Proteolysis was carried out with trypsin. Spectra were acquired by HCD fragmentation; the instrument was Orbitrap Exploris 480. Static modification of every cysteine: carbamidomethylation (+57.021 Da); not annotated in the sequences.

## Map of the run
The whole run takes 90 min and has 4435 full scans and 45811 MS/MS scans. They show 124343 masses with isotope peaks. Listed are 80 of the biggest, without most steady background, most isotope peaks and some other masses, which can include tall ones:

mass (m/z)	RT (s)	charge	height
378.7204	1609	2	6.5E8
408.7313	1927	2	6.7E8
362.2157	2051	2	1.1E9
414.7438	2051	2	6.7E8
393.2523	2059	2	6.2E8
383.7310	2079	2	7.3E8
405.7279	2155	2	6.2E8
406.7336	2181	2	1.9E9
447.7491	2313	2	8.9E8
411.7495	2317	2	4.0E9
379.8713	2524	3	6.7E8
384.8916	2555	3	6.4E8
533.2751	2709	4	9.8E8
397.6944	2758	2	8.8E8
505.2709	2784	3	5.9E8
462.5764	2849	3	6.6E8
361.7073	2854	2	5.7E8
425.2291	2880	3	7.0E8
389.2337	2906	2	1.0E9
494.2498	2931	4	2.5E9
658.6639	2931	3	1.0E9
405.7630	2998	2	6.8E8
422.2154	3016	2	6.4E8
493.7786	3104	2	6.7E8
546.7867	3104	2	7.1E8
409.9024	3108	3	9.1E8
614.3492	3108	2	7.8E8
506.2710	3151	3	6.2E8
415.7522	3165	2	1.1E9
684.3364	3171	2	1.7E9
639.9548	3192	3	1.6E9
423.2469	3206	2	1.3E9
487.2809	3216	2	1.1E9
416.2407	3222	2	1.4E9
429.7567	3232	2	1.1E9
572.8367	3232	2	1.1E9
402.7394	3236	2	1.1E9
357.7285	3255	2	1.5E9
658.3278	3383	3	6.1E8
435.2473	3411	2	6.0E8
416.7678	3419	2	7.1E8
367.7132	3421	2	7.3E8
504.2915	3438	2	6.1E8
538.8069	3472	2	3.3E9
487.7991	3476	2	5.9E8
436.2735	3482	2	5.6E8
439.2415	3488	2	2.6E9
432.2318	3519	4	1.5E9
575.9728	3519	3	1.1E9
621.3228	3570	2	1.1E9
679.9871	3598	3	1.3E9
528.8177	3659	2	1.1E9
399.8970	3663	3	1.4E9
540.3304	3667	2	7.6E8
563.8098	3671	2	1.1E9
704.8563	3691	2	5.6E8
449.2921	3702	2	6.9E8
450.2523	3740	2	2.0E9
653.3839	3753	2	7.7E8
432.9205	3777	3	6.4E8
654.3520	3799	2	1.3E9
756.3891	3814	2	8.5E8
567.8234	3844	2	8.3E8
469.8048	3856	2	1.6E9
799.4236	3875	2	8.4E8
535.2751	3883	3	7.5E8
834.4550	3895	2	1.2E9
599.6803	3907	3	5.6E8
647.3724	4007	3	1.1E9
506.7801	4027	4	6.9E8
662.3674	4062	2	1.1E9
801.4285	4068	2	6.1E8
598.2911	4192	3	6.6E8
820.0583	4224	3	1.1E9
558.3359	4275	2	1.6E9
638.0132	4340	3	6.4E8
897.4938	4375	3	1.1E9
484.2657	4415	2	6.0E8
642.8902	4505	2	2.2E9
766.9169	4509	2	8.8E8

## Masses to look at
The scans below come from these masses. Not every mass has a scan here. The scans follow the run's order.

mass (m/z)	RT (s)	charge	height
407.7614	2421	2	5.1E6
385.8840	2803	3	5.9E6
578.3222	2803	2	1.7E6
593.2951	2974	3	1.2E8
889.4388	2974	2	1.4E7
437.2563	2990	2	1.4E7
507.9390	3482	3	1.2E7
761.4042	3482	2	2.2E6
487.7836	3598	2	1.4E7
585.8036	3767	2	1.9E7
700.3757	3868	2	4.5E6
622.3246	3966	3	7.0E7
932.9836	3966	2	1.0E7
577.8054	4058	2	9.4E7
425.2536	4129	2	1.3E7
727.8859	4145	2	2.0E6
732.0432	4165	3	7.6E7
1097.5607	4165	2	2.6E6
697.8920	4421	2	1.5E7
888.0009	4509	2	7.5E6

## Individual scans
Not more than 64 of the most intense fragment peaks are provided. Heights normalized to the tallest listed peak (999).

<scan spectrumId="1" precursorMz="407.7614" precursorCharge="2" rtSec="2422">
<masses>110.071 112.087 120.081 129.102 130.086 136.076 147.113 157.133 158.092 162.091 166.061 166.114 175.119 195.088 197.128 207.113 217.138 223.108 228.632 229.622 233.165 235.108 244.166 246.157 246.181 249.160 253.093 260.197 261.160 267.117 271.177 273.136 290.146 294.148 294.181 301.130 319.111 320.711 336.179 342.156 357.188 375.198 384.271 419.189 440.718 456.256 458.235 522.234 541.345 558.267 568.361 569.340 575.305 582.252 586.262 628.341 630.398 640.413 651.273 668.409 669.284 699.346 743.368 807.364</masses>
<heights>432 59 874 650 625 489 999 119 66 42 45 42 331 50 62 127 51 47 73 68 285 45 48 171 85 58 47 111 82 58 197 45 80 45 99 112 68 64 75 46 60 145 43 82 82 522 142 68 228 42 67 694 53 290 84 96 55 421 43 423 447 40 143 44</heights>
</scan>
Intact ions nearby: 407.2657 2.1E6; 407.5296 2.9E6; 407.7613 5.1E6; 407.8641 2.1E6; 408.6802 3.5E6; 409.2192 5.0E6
Potential peptides: {"AIRDIVK": "85%"}
Annotated peaks:
147.11  y1
246.18  y2
630.40  y5
456.26  b4
228.63  b4++
569.34  b5
668.41  b6
129.10  y1-H2O
130.09  y1-NH3
157.13  a2
541.35  a5
640.41  a6
112.09  immonium R-NH3
Apparently also in the isolation window: LYHDGLM(ox)EAR, charge 3, m/z 407.53; its peaks: y1 175.12, y2 246.16, y3 375.20, y4 522.23, b5 586.26, b6 699.35, y7 807.36

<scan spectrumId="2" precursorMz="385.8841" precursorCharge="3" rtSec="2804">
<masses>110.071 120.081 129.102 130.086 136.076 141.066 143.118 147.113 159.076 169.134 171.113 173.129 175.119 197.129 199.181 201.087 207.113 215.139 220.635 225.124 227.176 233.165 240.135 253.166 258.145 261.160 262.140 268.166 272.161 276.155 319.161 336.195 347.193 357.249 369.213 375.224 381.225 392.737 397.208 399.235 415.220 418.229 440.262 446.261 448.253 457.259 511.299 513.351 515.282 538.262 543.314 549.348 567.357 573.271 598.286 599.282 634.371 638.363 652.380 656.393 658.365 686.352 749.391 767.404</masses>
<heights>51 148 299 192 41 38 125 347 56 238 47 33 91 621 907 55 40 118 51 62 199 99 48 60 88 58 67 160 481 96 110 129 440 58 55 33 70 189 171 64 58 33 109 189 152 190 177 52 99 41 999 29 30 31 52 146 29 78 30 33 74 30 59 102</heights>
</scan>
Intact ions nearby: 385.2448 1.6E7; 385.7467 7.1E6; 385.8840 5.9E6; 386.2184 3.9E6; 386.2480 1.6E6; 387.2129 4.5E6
Potential peptides: {"ELEIRPVGDK": "99%"}
Annotated peaks:
147.11  y1
262.14  y2
319.16  y3
418.23  y4
515.28  y5
258.15  y5++
336.20  y6++
392.74  y7++
457.26  y8++
129.10  y1-H2O
130.09  y1-NH3
448.25  y8-H2O++
225.12  b2-H2O
215.14  a2

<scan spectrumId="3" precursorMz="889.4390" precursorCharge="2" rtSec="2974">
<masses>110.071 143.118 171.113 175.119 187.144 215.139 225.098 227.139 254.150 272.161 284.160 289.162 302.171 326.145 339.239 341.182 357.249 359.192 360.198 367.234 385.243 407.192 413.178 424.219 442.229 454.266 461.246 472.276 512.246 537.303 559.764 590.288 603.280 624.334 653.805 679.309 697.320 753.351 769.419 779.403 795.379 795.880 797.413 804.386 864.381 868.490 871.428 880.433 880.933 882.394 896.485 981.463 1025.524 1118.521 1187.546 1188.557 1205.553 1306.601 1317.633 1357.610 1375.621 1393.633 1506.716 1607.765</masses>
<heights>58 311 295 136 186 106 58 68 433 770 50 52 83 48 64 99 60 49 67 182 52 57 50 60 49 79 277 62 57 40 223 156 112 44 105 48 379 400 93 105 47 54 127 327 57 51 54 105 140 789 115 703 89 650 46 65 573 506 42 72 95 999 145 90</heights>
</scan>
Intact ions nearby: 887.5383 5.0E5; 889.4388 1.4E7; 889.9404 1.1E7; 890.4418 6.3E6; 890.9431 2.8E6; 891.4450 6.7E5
Potential peptides: {"GITISTSHVEYETANR": "99%"}
Annotated peaks:
175.12  y1
289.16  y2
360.20  y3
461.25  y4
590.29  y5
753.35  y6
882.39  y7
981.46  y8
1118.52  y9
559.76  y9++
1205.55  y10
603.28  y10++
1306.60  y11
653.81  y11++
1393.63  y12
697.32  y12++
1506.72  y13
1607.77  y14
804.39  y14++
171.11  b2
272.16  b3
385.24  b4
472.28  b5
797.41  b8
896.49  b9
1025.52  b10
1317.63  b12
864.38  y7-H2O
1187.55  y10-H2O
1375.62  y12-H2O
795.38  y14-H2O++
795.88  y14-NH3++
254.15  b3-H2O
367.23  b4-H2O
454.27  b5-H2O
779.40  b8-H2O
143.12  a2
357.25  a4
769.42  a8
868.49  a9
880.43  precursor-H2O++
880.93  precursor-NH3++
187.14  IT-CO internal
215.14  IT internal
225.10  SH internal
284.16  TIS-H2O internal
302.17  TIS internal
326.15  TSH internal
413.18  STSH internal
110.07  immonium H
1188.56  y10-H2O isotope

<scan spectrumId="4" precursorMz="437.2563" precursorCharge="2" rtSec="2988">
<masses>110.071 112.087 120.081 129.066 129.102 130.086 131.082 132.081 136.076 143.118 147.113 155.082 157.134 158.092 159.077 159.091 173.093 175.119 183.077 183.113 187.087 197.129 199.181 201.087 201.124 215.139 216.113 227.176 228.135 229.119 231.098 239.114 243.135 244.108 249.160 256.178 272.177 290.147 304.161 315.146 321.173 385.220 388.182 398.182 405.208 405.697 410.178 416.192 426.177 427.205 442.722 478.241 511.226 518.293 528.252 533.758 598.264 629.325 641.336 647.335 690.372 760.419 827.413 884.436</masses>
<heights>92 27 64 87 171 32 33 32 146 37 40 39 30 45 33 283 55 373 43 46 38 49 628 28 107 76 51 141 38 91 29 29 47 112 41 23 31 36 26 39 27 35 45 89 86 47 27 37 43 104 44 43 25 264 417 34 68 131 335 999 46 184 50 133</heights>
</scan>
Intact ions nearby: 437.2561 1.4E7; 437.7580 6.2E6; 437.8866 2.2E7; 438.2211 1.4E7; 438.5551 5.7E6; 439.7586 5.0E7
Potential peptides: {"LIEITER": "98%"}
Annotated peaks:
175.12  y1
304.16  y2
405.21  y3
518.29  y4
647.34  y5
760.42  y6
227.18  b2
158.09  y1-NH3
388.18  y3-NH3
629.33  y5-H2O
199.18  a2
197.13  IT-H2O internal
215.14  IT internal
231.10  TE internal
243.14  IE internal
112.09  immonium R-NH3
Apparently also in the isolation window: GAVEAGWITHDR, charge 3, m/z 437.89; its peaks: b2 129.07, b3 228.14, y2 290.15, y3 427.21, y4 528.25, y5 641.34, y6 827.41, y7 884.44

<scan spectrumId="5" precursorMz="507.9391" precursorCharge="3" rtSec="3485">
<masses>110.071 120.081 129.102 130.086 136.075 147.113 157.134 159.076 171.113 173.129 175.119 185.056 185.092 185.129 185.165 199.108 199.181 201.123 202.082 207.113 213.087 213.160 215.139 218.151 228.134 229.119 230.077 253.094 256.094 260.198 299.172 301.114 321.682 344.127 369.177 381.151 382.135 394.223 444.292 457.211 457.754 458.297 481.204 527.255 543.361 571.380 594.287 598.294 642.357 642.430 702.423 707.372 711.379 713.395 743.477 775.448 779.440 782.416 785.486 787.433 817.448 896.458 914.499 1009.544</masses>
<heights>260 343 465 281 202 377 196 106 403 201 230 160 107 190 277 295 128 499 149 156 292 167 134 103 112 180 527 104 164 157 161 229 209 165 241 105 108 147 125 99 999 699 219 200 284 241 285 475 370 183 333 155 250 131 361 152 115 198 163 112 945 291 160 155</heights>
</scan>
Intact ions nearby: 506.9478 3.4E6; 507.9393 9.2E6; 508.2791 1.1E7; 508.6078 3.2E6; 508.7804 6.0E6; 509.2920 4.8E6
Potential peptides: {"DNALVLNAIAGHDAK": "99%"}
Annotated peaks:
147.11  y1
218.15  y2
527.26  y5
598.29  y6
711.38  y7
782.42  y8
896.46  y9
1009.54  y10
230.08  b2
301.11  b3
129.10  y1-H2O
130.09  y1-NH3
201.12  y2-NH3
202.08  a2
299.17  NAL internal
381.15  AGHD internal
110.07  immonium H
Apparently also in the isolation window: TGLTVVAVVR, charge 2, m/z 507.82; its peaks: b2 159.08, y1 175.12, y4 444.29, y5 543.36, y6 642.43, y7 743.48

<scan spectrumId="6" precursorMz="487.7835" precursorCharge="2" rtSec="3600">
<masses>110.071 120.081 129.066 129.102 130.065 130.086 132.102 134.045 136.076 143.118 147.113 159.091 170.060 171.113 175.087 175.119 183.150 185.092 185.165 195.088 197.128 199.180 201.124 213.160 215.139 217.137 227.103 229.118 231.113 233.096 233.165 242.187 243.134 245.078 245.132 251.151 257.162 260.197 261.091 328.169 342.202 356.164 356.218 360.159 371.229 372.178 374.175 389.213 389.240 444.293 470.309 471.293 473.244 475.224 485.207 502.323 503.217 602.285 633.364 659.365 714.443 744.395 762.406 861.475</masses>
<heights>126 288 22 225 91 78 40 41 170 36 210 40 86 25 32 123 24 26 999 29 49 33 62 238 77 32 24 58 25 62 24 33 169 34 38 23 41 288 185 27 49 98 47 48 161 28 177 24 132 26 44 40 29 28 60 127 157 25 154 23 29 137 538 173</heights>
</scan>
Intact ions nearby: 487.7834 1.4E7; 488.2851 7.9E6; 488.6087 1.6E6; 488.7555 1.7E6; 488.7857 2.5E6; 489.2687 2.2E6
Potential peptides: {"LVEMIELK": "99%"}
Annotated peaks:
147.11  y1
260.20  y2
389.24  y3
502.32  y4
633.36  y5
762.41  y6
861.48  y7
213.16  b2
342.20  b3
473.24  b4
129.10  y1-H2O
130.09  y1-NH3
242.19  y2-H2O
371.23  y3-H2O
744.40  y6-H2O
185.17  a2
201.12  VE-CO internal
215.14  IE-CO internal
217.14  MI-CO internal
229.12  VE internal
233.10  EM-CO internal
243.13  IE internal
245.13  MI internal
261.09  EM internal
356.16  EMI-H2O internal
356.22  IEL internal
360.16  VEM internal
374.18  EMI internal
503.22  EMIE internal

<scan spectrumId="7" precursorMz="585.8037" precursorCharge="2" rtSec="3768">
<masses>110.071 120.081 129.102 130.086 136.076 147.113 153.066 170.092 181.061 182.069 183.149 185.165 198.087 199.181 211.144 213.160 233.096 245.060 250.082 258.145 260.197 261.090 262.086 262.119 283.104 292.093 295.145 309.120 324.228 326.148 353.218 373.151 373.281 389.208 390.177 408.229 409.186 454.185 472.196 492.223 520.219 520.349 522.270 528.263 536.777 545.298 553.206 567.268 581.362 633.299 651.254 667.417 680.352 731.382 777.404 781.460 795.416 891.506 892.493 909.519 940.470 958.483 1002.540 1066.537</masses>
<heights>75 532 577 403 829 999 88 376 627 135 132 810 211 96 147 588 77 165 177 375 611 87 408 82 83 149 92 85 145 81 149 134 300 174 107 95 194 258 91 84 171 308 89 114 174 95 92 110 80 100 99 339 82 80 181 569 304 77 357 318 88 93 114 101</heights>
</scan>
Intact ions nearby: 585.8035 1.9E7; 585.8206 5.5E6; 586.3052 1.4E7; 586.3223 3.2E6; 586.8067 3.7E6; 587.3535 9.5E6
Potential peptides: {"NM(ox)QNFFLLK": "99%"}
Annotated peaks:
147.11  y1
260.20  y2
373.28  y3
520.35  y4
667.42  y5
781.46  y6
909.52  y7
262.09  b2
651.25  b5
129.10  y1-H2O
130.09  y1-NH3
892.49  y7-NH3
198.09  b2-CH4SO
245.06  b2-NH3
326.15  b3-CH4SO
390.18  QNF internal
408.23  FFL internal
409.19  NFF internal
522.27  NFFL internal
120.08  immonium F

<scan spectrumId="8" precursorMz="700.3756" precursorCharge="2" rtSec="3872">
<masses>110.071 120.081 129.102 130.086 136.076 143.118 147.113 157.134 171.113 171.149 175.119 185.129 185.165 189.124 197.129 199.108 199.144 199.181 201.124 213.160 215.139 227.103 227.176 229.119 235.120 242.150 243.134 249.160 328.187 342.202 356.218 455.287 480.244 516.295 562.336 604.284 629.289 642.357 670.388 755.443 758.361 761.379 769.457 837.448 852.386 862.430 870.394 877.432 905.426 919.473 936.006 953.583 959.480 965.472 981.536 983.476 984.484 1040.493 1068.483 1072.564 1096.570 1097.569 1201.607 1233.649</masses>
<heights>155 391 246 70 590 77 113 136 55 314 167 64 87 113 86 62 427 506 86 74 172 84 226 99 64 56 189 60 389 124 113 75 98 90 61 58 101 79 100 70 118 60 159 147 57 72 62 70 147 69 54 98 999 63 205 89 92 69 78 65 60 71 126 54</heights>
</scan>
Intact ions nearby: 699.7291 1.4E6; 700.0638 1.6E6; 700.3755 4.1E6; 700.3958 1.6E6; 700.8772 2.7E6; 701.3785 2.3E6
Potential peptides: {"VVEIPTNMPMIR": "99%"}
Annotated peaks:
175.12  y1
516.30  y4
761.38  y6
862.43  y7
959.48  y8
480.24  y8++
1072.56  y9
1201.61  y10
199.14  b2
328.19  b3
171.15  a2
342.20  VEI internal

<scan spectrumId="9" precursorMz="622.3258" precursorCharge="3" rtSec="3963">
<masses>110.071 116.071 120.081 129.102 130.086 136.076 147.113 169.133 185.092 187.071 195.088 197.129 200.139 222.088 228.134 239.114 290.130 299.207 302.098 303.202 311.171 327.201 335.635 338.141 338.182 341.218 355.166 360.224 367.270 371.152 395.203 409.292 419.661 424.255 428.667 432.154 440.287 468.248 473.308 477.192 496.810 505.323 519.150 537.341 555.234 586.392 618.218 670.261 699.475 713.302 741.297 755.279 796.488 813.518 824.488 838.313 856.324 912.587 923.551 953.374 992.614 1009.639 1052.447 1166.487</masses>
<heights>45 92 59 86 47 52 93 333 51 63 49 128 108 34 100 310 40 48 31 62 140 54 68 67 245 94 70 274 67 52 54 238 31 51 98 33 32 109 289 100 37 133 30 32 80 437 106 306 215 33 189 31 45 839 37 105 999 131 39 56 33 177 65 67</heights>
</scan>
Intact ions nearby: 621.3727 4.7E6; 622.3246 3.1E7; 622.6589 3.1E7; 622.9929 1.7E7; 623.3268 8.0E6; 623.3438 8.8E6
Potential peptides: {"THVGCDADPVNILLGGVK": "99%"}
Annotated peaks:
147.11  y1
303.20  y3
360.22  y4
473.31  y5
586.39  y6
699.48  y7
813.52  y8
912.59  y9
1009.64  y10
505.32  y10++
239.11  b2
338.18  b3
395.20  b4
555.23  b5
670.26  b6
335.64  b6++
741.30  b7
371.15  b7++
856.32  b8
428.67  b8++
953.37  b9
477.19  b9++
1052.45  b10
1166.49  b11
129.10  y1-H2O
130.09  y1-NH3
796.49  y8-NH3
992.61  y10-NH3
496.81  y10-NH3++
838.31  b8-H2O
419.66  b8-H2O++
713.30  a7
169.13  PV-CO internal
187.07  DA internal
197.13  PV internal
200.14  NI-CO internal
228.13  NI internal
302.10  DAD internal
311.17  PVN internal
327.20  VNI internal
341.22  NIL internal
424.26  PVNI internal
432.15  VGCD internal
440.29  VNIL internal
537.34  PVNIL internal
110.07  immonium H

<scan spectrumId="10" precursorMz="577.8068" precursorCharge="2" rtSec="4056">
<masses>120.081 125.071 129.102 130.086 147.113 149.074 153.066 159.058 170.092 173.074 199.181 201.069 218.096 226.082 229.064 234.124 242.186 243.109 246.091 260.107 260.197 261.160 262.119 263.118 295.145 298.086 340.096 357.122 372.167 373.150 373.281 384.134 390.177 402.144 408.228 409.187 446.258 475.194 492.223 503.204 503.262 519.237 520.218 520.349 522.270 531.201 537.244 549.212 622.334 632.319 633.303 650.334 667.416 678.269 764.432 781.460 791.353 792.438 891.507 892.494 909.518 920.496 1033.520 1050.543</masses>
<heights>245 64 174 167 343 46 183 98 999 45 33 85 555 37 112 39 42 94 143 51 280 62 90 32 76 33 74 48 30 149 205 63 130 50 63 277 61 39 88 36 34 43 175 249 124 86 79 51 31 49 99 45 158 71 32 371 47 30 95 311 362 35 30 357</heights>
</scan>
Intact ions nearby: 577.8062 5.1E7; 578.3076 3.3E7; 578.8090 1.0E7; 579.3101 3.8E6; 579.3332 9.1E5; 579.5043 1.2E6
Relative to scan 7, the neutral mass is about 15.99 Da lighter. Shared peaks include that scan's y1, y2, y3, y4, y5, y6 and y7. Moved by the same mass: that scan's b2 to 246.09.
Potential peptides: {"NMQNFFLLK": "99%"}
Annotated peaks:
147.11  y1
260.20  y2
373.28  y3
520.35  y4
667.42  y5
781.46  y6
909.52  y7
246.09  b2
129.10  y1-H2O
130.09  y1-NH3
242.19  y2-H2O
764.43  y6-NH3
892.49  y7-NH3
229.06  b2-NH3
357.12  b3-NH3
218.10  a2
234.12  NF-CO internal
243.11  QN internal
260.11  MQ internal
261.16  FL internal
262.12  NF internal
295.15  FF internal
390.18  QNF internal
408.23  FFL internal
409.19  NFF internal
522.27  NFFL internal
537.24  QNFF internal
120.08  immonium F

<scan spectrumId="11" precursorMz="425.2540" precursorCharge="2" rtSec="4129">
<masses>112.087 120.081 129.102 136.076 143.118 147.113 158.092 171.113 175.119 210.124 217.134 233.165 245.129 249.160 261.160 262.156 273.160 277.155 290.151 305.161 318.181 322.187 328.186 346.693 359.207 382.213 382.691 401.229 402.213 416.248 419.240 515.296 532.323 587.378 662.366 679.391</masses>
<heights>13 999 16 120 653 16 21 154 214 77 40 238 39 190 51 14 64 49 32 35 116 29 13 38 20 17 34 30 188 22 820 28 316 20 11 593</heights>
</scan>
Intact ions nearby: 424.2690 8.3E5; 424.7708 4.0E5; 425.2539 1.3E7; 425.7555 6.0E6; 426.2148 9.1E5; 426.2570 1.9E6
Potential peptides: {"GLFLPFR": "95%"}
Annotated peaks:
175.12  y1
322.19  y2
419.24  y3
532.32  y4
679.39  y5
171.11  b2
318.18  b3
158.09  y1-NH3
305.16  y2-NH3
401.23  y3-H2O
402.21  y3-NH3
515.30  y4-NH3
662.37  y5-NH3
143.12  a2
416.25  precursor-H2O++
217.13  PF-CO internal
233.17  LF-CO internal
245.13  PF internal
261.16  LF internal
112.09  immonium R-NH3
120.08  immonium F

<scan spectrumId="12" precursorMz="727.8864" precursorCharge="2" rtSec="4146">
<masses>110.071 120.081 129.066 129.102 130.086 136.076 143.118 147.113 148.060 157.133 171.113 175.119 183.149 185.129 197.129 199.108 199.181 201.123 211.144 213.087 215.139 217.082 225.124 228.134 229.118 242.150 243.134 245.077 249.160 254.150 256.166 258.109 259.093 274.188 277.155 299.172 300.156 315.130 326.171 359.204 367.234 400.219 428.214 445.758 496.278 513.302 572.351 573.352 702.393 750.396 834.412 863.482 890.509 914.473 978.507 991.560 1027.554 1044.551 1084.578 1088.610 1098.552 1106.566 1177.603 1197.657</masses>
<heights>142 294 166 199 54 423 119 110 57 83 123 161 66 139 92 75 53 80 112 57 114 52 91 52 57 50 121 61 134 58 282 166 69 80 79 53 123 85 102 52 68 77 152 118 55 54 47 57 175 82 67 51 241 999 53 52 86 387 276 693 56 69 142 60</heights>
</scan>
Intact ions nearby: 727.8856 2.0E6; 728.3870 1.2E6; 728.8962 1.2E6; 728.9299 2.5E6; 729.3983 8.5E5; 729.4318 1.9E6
Potential peptides: {"GAELGIPDEIVWR": "99%"}
Annotated peaks:
175.12  y1
573.35  y4
702.39  y5
914.47  y7
1027.55  y8
1084.58  y9
1197.66  y10
129.07  b2
258.11  b3
428.21  b5
400.22  a5
300.16  ELG internal
326.17  IPD internal

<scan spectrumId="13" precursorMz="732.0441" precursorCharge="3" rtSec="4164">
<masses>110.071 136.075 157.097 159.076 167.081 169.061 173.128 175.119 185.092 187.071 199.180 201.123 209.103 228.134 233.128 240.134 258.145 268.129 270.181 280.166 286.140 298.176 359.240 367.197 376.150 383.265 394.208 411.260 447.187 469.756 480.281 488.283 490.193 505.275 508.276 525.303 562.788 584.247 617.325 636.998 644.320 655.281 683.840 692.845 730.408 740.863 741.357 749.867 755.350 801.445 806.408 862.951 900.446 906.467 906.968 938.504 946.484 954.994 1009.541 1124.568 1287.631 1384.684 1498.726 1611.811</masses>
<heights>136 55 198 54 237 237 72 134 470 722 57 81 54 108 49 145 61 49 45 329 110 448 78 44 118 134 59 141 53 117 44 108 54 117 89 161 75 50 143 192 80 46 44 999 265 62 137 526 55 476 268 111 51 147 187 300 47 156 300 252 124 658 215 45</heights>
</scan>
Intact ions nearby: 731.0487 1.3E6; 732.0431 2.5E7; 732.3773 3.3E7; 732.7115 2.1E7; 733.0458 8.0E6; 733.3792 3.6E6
Potential peptides: {"EGVPSIINPYDAHALEEAIR": "99%"}
Annotated peaks:
175.12  y1
359.24  y3
488.28  y4
617.33  y5
730.41  y6
801.45  y7
938.50  y8
469.76  y8++
1009.54  y9
505.28  y9++
1124.57  y10
562.79  y10++
1287.63  y11
644.32  y11++
1384.68  y12
692.85  y12++
1498.73  y13
749.87  y13++
1611.81  y14
806.41  y14++
862.95  y15++
906.47  y16++
954.99  y17++
637.00  y17+++
187.07  b2
286.14  b3
683.84  y12-H2O++
740.86  y13-H2O++
741.36  y13-NH3++
946.48  y17-NH3++
169.06  b2-H2O
268.13  b3-H2O
159.08  a2
258.15  a3
157.10  GV internal
167.08  PS-H2O internal
173.13  SI-CO internal
185.09  PS internal
201.12  SI internal
209.10  AH internal
228.13  IN internal
280.17  PSI-H2O internal
298.18  PSI internal
376.15  PYD internal
411.26  PSII internal
447.19  PYDA internal
490.19  NPYD internal
525.30  PSIIN internal
584.25  PYDAH internal
655.28  PYDAHA internal
110.07  immonium H
136.08  immonium Y
906.97  y16++ isotope

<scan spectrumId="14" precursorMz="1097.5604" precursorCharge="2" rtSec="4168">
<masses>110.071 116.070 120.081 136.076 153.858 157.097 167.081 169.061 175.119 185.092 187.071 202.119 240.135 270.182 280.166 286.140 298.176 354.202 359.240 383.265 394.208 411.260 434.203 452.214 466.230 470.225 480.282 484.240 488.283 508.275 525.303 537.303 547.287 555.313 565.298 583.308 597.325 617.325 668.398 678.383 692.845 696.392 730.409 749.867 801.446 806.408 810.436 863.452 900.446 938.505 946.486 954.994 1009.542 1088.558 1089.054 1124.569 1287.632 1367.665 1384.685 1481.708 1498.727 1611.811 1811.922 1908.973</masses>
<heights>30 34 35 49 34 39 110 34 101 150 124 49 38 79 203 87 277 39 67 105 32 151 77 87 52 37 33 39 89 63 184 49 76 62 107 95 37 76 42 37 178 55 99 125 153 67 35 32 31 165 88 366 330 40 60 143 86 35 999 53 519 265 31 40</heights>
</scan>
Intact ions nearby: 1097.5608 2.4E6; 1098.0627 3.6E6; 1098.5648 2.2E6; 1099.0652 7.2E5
Same neutral mass as scan 13, in a different charge state and at about the same time. Recurring here: that scan's y11, y12, y12++, y13, y13++, y14, y14++ and y17++.
Potential peptides: {"EGVPSIINPYDAHALEEAIR": "99%"}
Annotated peaks:
175.12  y1
359.24  y3
488.28  y4
617.33  y5
730.41  y6
801.45  y7
938.51  y8
1009.54  y9
1124.57  y10
1287.63  y11
1384.69  y12
692.85  y12++
1498.73  y13
749.87  y13++
1611.81  y14
806.41  y14++
1811.92  y16
1908.97  y17
954.99  y17++
187.07  b2
286.14  b3
470.23  b5
583.31  b6
696.39  b7
810.44  b8
1367.67  y12-NH3
1481.71  y13-NH3
946.49  y17-NH3++
169.06  b2-H2O
452.21  b5-H2O
565.30  b6-H2O
678.38  b7-H2O
555.31  a6
668.40  a7
1088.56  precursor-H2O++
1089.05  precursor-NH3++
157.10  GV internal
167.08  PS-H2O internal
185.09  PS internal
280.17  PSI-H2O internal
298.18  PSI internal
411.26  PSII internal
525.30  PSIIN internal
110.07  immonium H
136.08  immonium Y

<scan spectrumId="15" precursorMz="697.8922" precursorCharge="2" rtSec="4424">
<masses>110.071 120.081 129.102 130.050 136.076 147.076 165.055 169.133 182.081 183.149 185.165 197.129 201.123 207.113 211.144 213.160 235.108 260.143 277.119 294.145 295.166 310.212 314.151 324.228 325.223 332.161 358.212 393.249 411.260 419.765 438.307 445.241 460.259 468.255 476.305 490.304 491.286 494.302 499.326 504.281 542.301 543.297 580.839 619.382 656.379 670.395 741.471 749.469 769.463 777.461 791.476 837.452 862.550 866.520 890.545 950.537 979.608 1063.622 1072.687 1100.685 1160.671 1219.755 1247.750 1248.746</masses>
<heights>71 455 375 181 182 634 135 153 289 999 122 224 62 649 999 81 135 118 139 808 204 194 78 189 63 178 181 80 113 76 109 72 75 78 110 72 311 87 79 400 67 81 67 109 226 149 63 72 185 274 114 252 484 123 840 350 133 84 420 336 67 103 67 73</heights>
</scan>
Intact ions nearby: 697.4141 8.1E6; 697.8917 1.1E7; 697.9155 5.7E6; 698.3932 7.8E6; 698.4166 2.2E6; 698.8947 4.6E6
Potential peptides: {"SFPLLSMKPVLY": "99%"}
Annotated peaks:
182.08  y1
295.17  y2
491.29  y4
619.38  y5
837.45  y7
950.54  y8
1063.62  y9
1160.67  y10
580.84  y10++
235.11  b2
332.16  b3
445.24  b4
314.15  b3-H2O
542.30  b10-NH3++
207.11  a2
310.21  PVL internal
324.23  PLL internal
325.22  KPV internal
358.21  FPL internal
411.26  PLLS internal
438.31  KPVL internal
460.26  LSMK internal
670.40  PLLSMK internal
120.08  immonium F
136.08  immonium Y

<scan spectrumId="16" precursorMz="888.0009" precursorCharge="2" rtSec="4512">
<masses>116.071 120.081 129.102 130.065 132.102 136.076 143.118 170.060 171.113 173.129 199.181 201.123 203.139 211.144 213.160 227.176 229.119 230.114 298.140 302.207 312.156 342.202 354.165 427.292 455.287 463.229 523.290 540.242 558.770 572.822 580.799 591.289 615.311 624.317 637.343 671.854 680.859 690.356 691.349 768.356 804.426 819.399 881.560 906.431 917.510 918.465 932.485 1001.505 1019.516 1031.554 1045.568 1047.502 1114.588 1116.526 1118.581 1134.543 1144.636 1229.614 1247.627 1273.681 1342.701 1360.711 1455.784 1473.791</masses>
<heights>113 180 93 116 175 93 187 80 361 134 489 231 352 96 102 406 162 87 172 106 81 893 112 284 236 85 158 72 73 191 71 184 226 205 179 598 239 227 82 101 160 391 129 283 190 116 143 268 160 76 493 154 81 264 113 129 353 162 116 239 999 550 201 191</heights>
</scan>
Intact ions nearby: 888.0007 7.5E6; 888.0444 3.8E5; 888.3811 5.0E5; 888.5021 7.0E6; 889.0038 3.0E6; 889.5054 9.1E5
Potential peptides: {"LLDIPDHLQVESIVAL": "99%"}
Annotated peaks:
132.10  y1
203.14  y2
302.21  y3
227.18  b2
342.20  b3
455.29  b4
804.43  b7
917.51  b8
1045.57  b9
523.29  b9++
1144.64  b10
572.82  b10++
1273.68  b11
637.34  b11++
1360.71  b12
680.86  b12++
1473.79  b13
1342.70  b12-H2O
671.85  b12-H2O++
1455.78  b13-H2O
199.18  a2
427.29  a4
143.12  VA-CO internal
171.11  VA internal
173.13  SI-CO internal
201.12  SI internal
211.14  IP internal
213.16  IV internal
229.12  LD internal
463.23  IPDH internal
591.29  PDHLQ internal
690.36  PDHLQV internal

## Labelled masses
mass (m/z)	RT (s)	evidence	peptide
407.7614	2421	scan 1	AIRDIVK
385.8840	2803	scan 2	ELEIRPVGDK
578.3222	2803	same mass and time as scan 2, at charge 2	ELEIRPVGDK
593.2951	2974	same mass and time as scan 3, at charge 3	GITISTSHVEYETANR
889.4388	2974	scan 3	GITISTSHVEYETANR
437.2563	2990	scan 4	LIEITER
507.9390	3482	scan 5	DNALVLNAIAGHDAK
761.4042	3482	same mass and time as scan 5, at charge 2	DNALVLNAIAGHDAK
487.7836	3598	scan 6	LVEMIELK
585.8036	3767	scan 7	NM(ox)QNFFLLK
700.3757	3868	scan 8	VVEIPTNMPMIR
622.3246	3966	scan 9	THVGCDADPVNILLGGVK
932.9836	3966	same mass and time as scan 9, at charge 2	THVGCDADPVNILLGGVK
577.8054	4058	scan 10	NMQNFFLLK
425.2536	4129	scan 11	GLFLPFR
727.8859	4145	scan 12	GAELGIPDEIVWR
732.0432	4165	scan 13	EGVPSIINPYDAHALEEAIR
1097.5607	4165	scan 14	EGVPSIINPYDAHALEEAIR
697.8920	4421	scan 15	SFPLLSMKPVLY
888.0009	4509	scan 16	LLDIPDHLQVESIVAL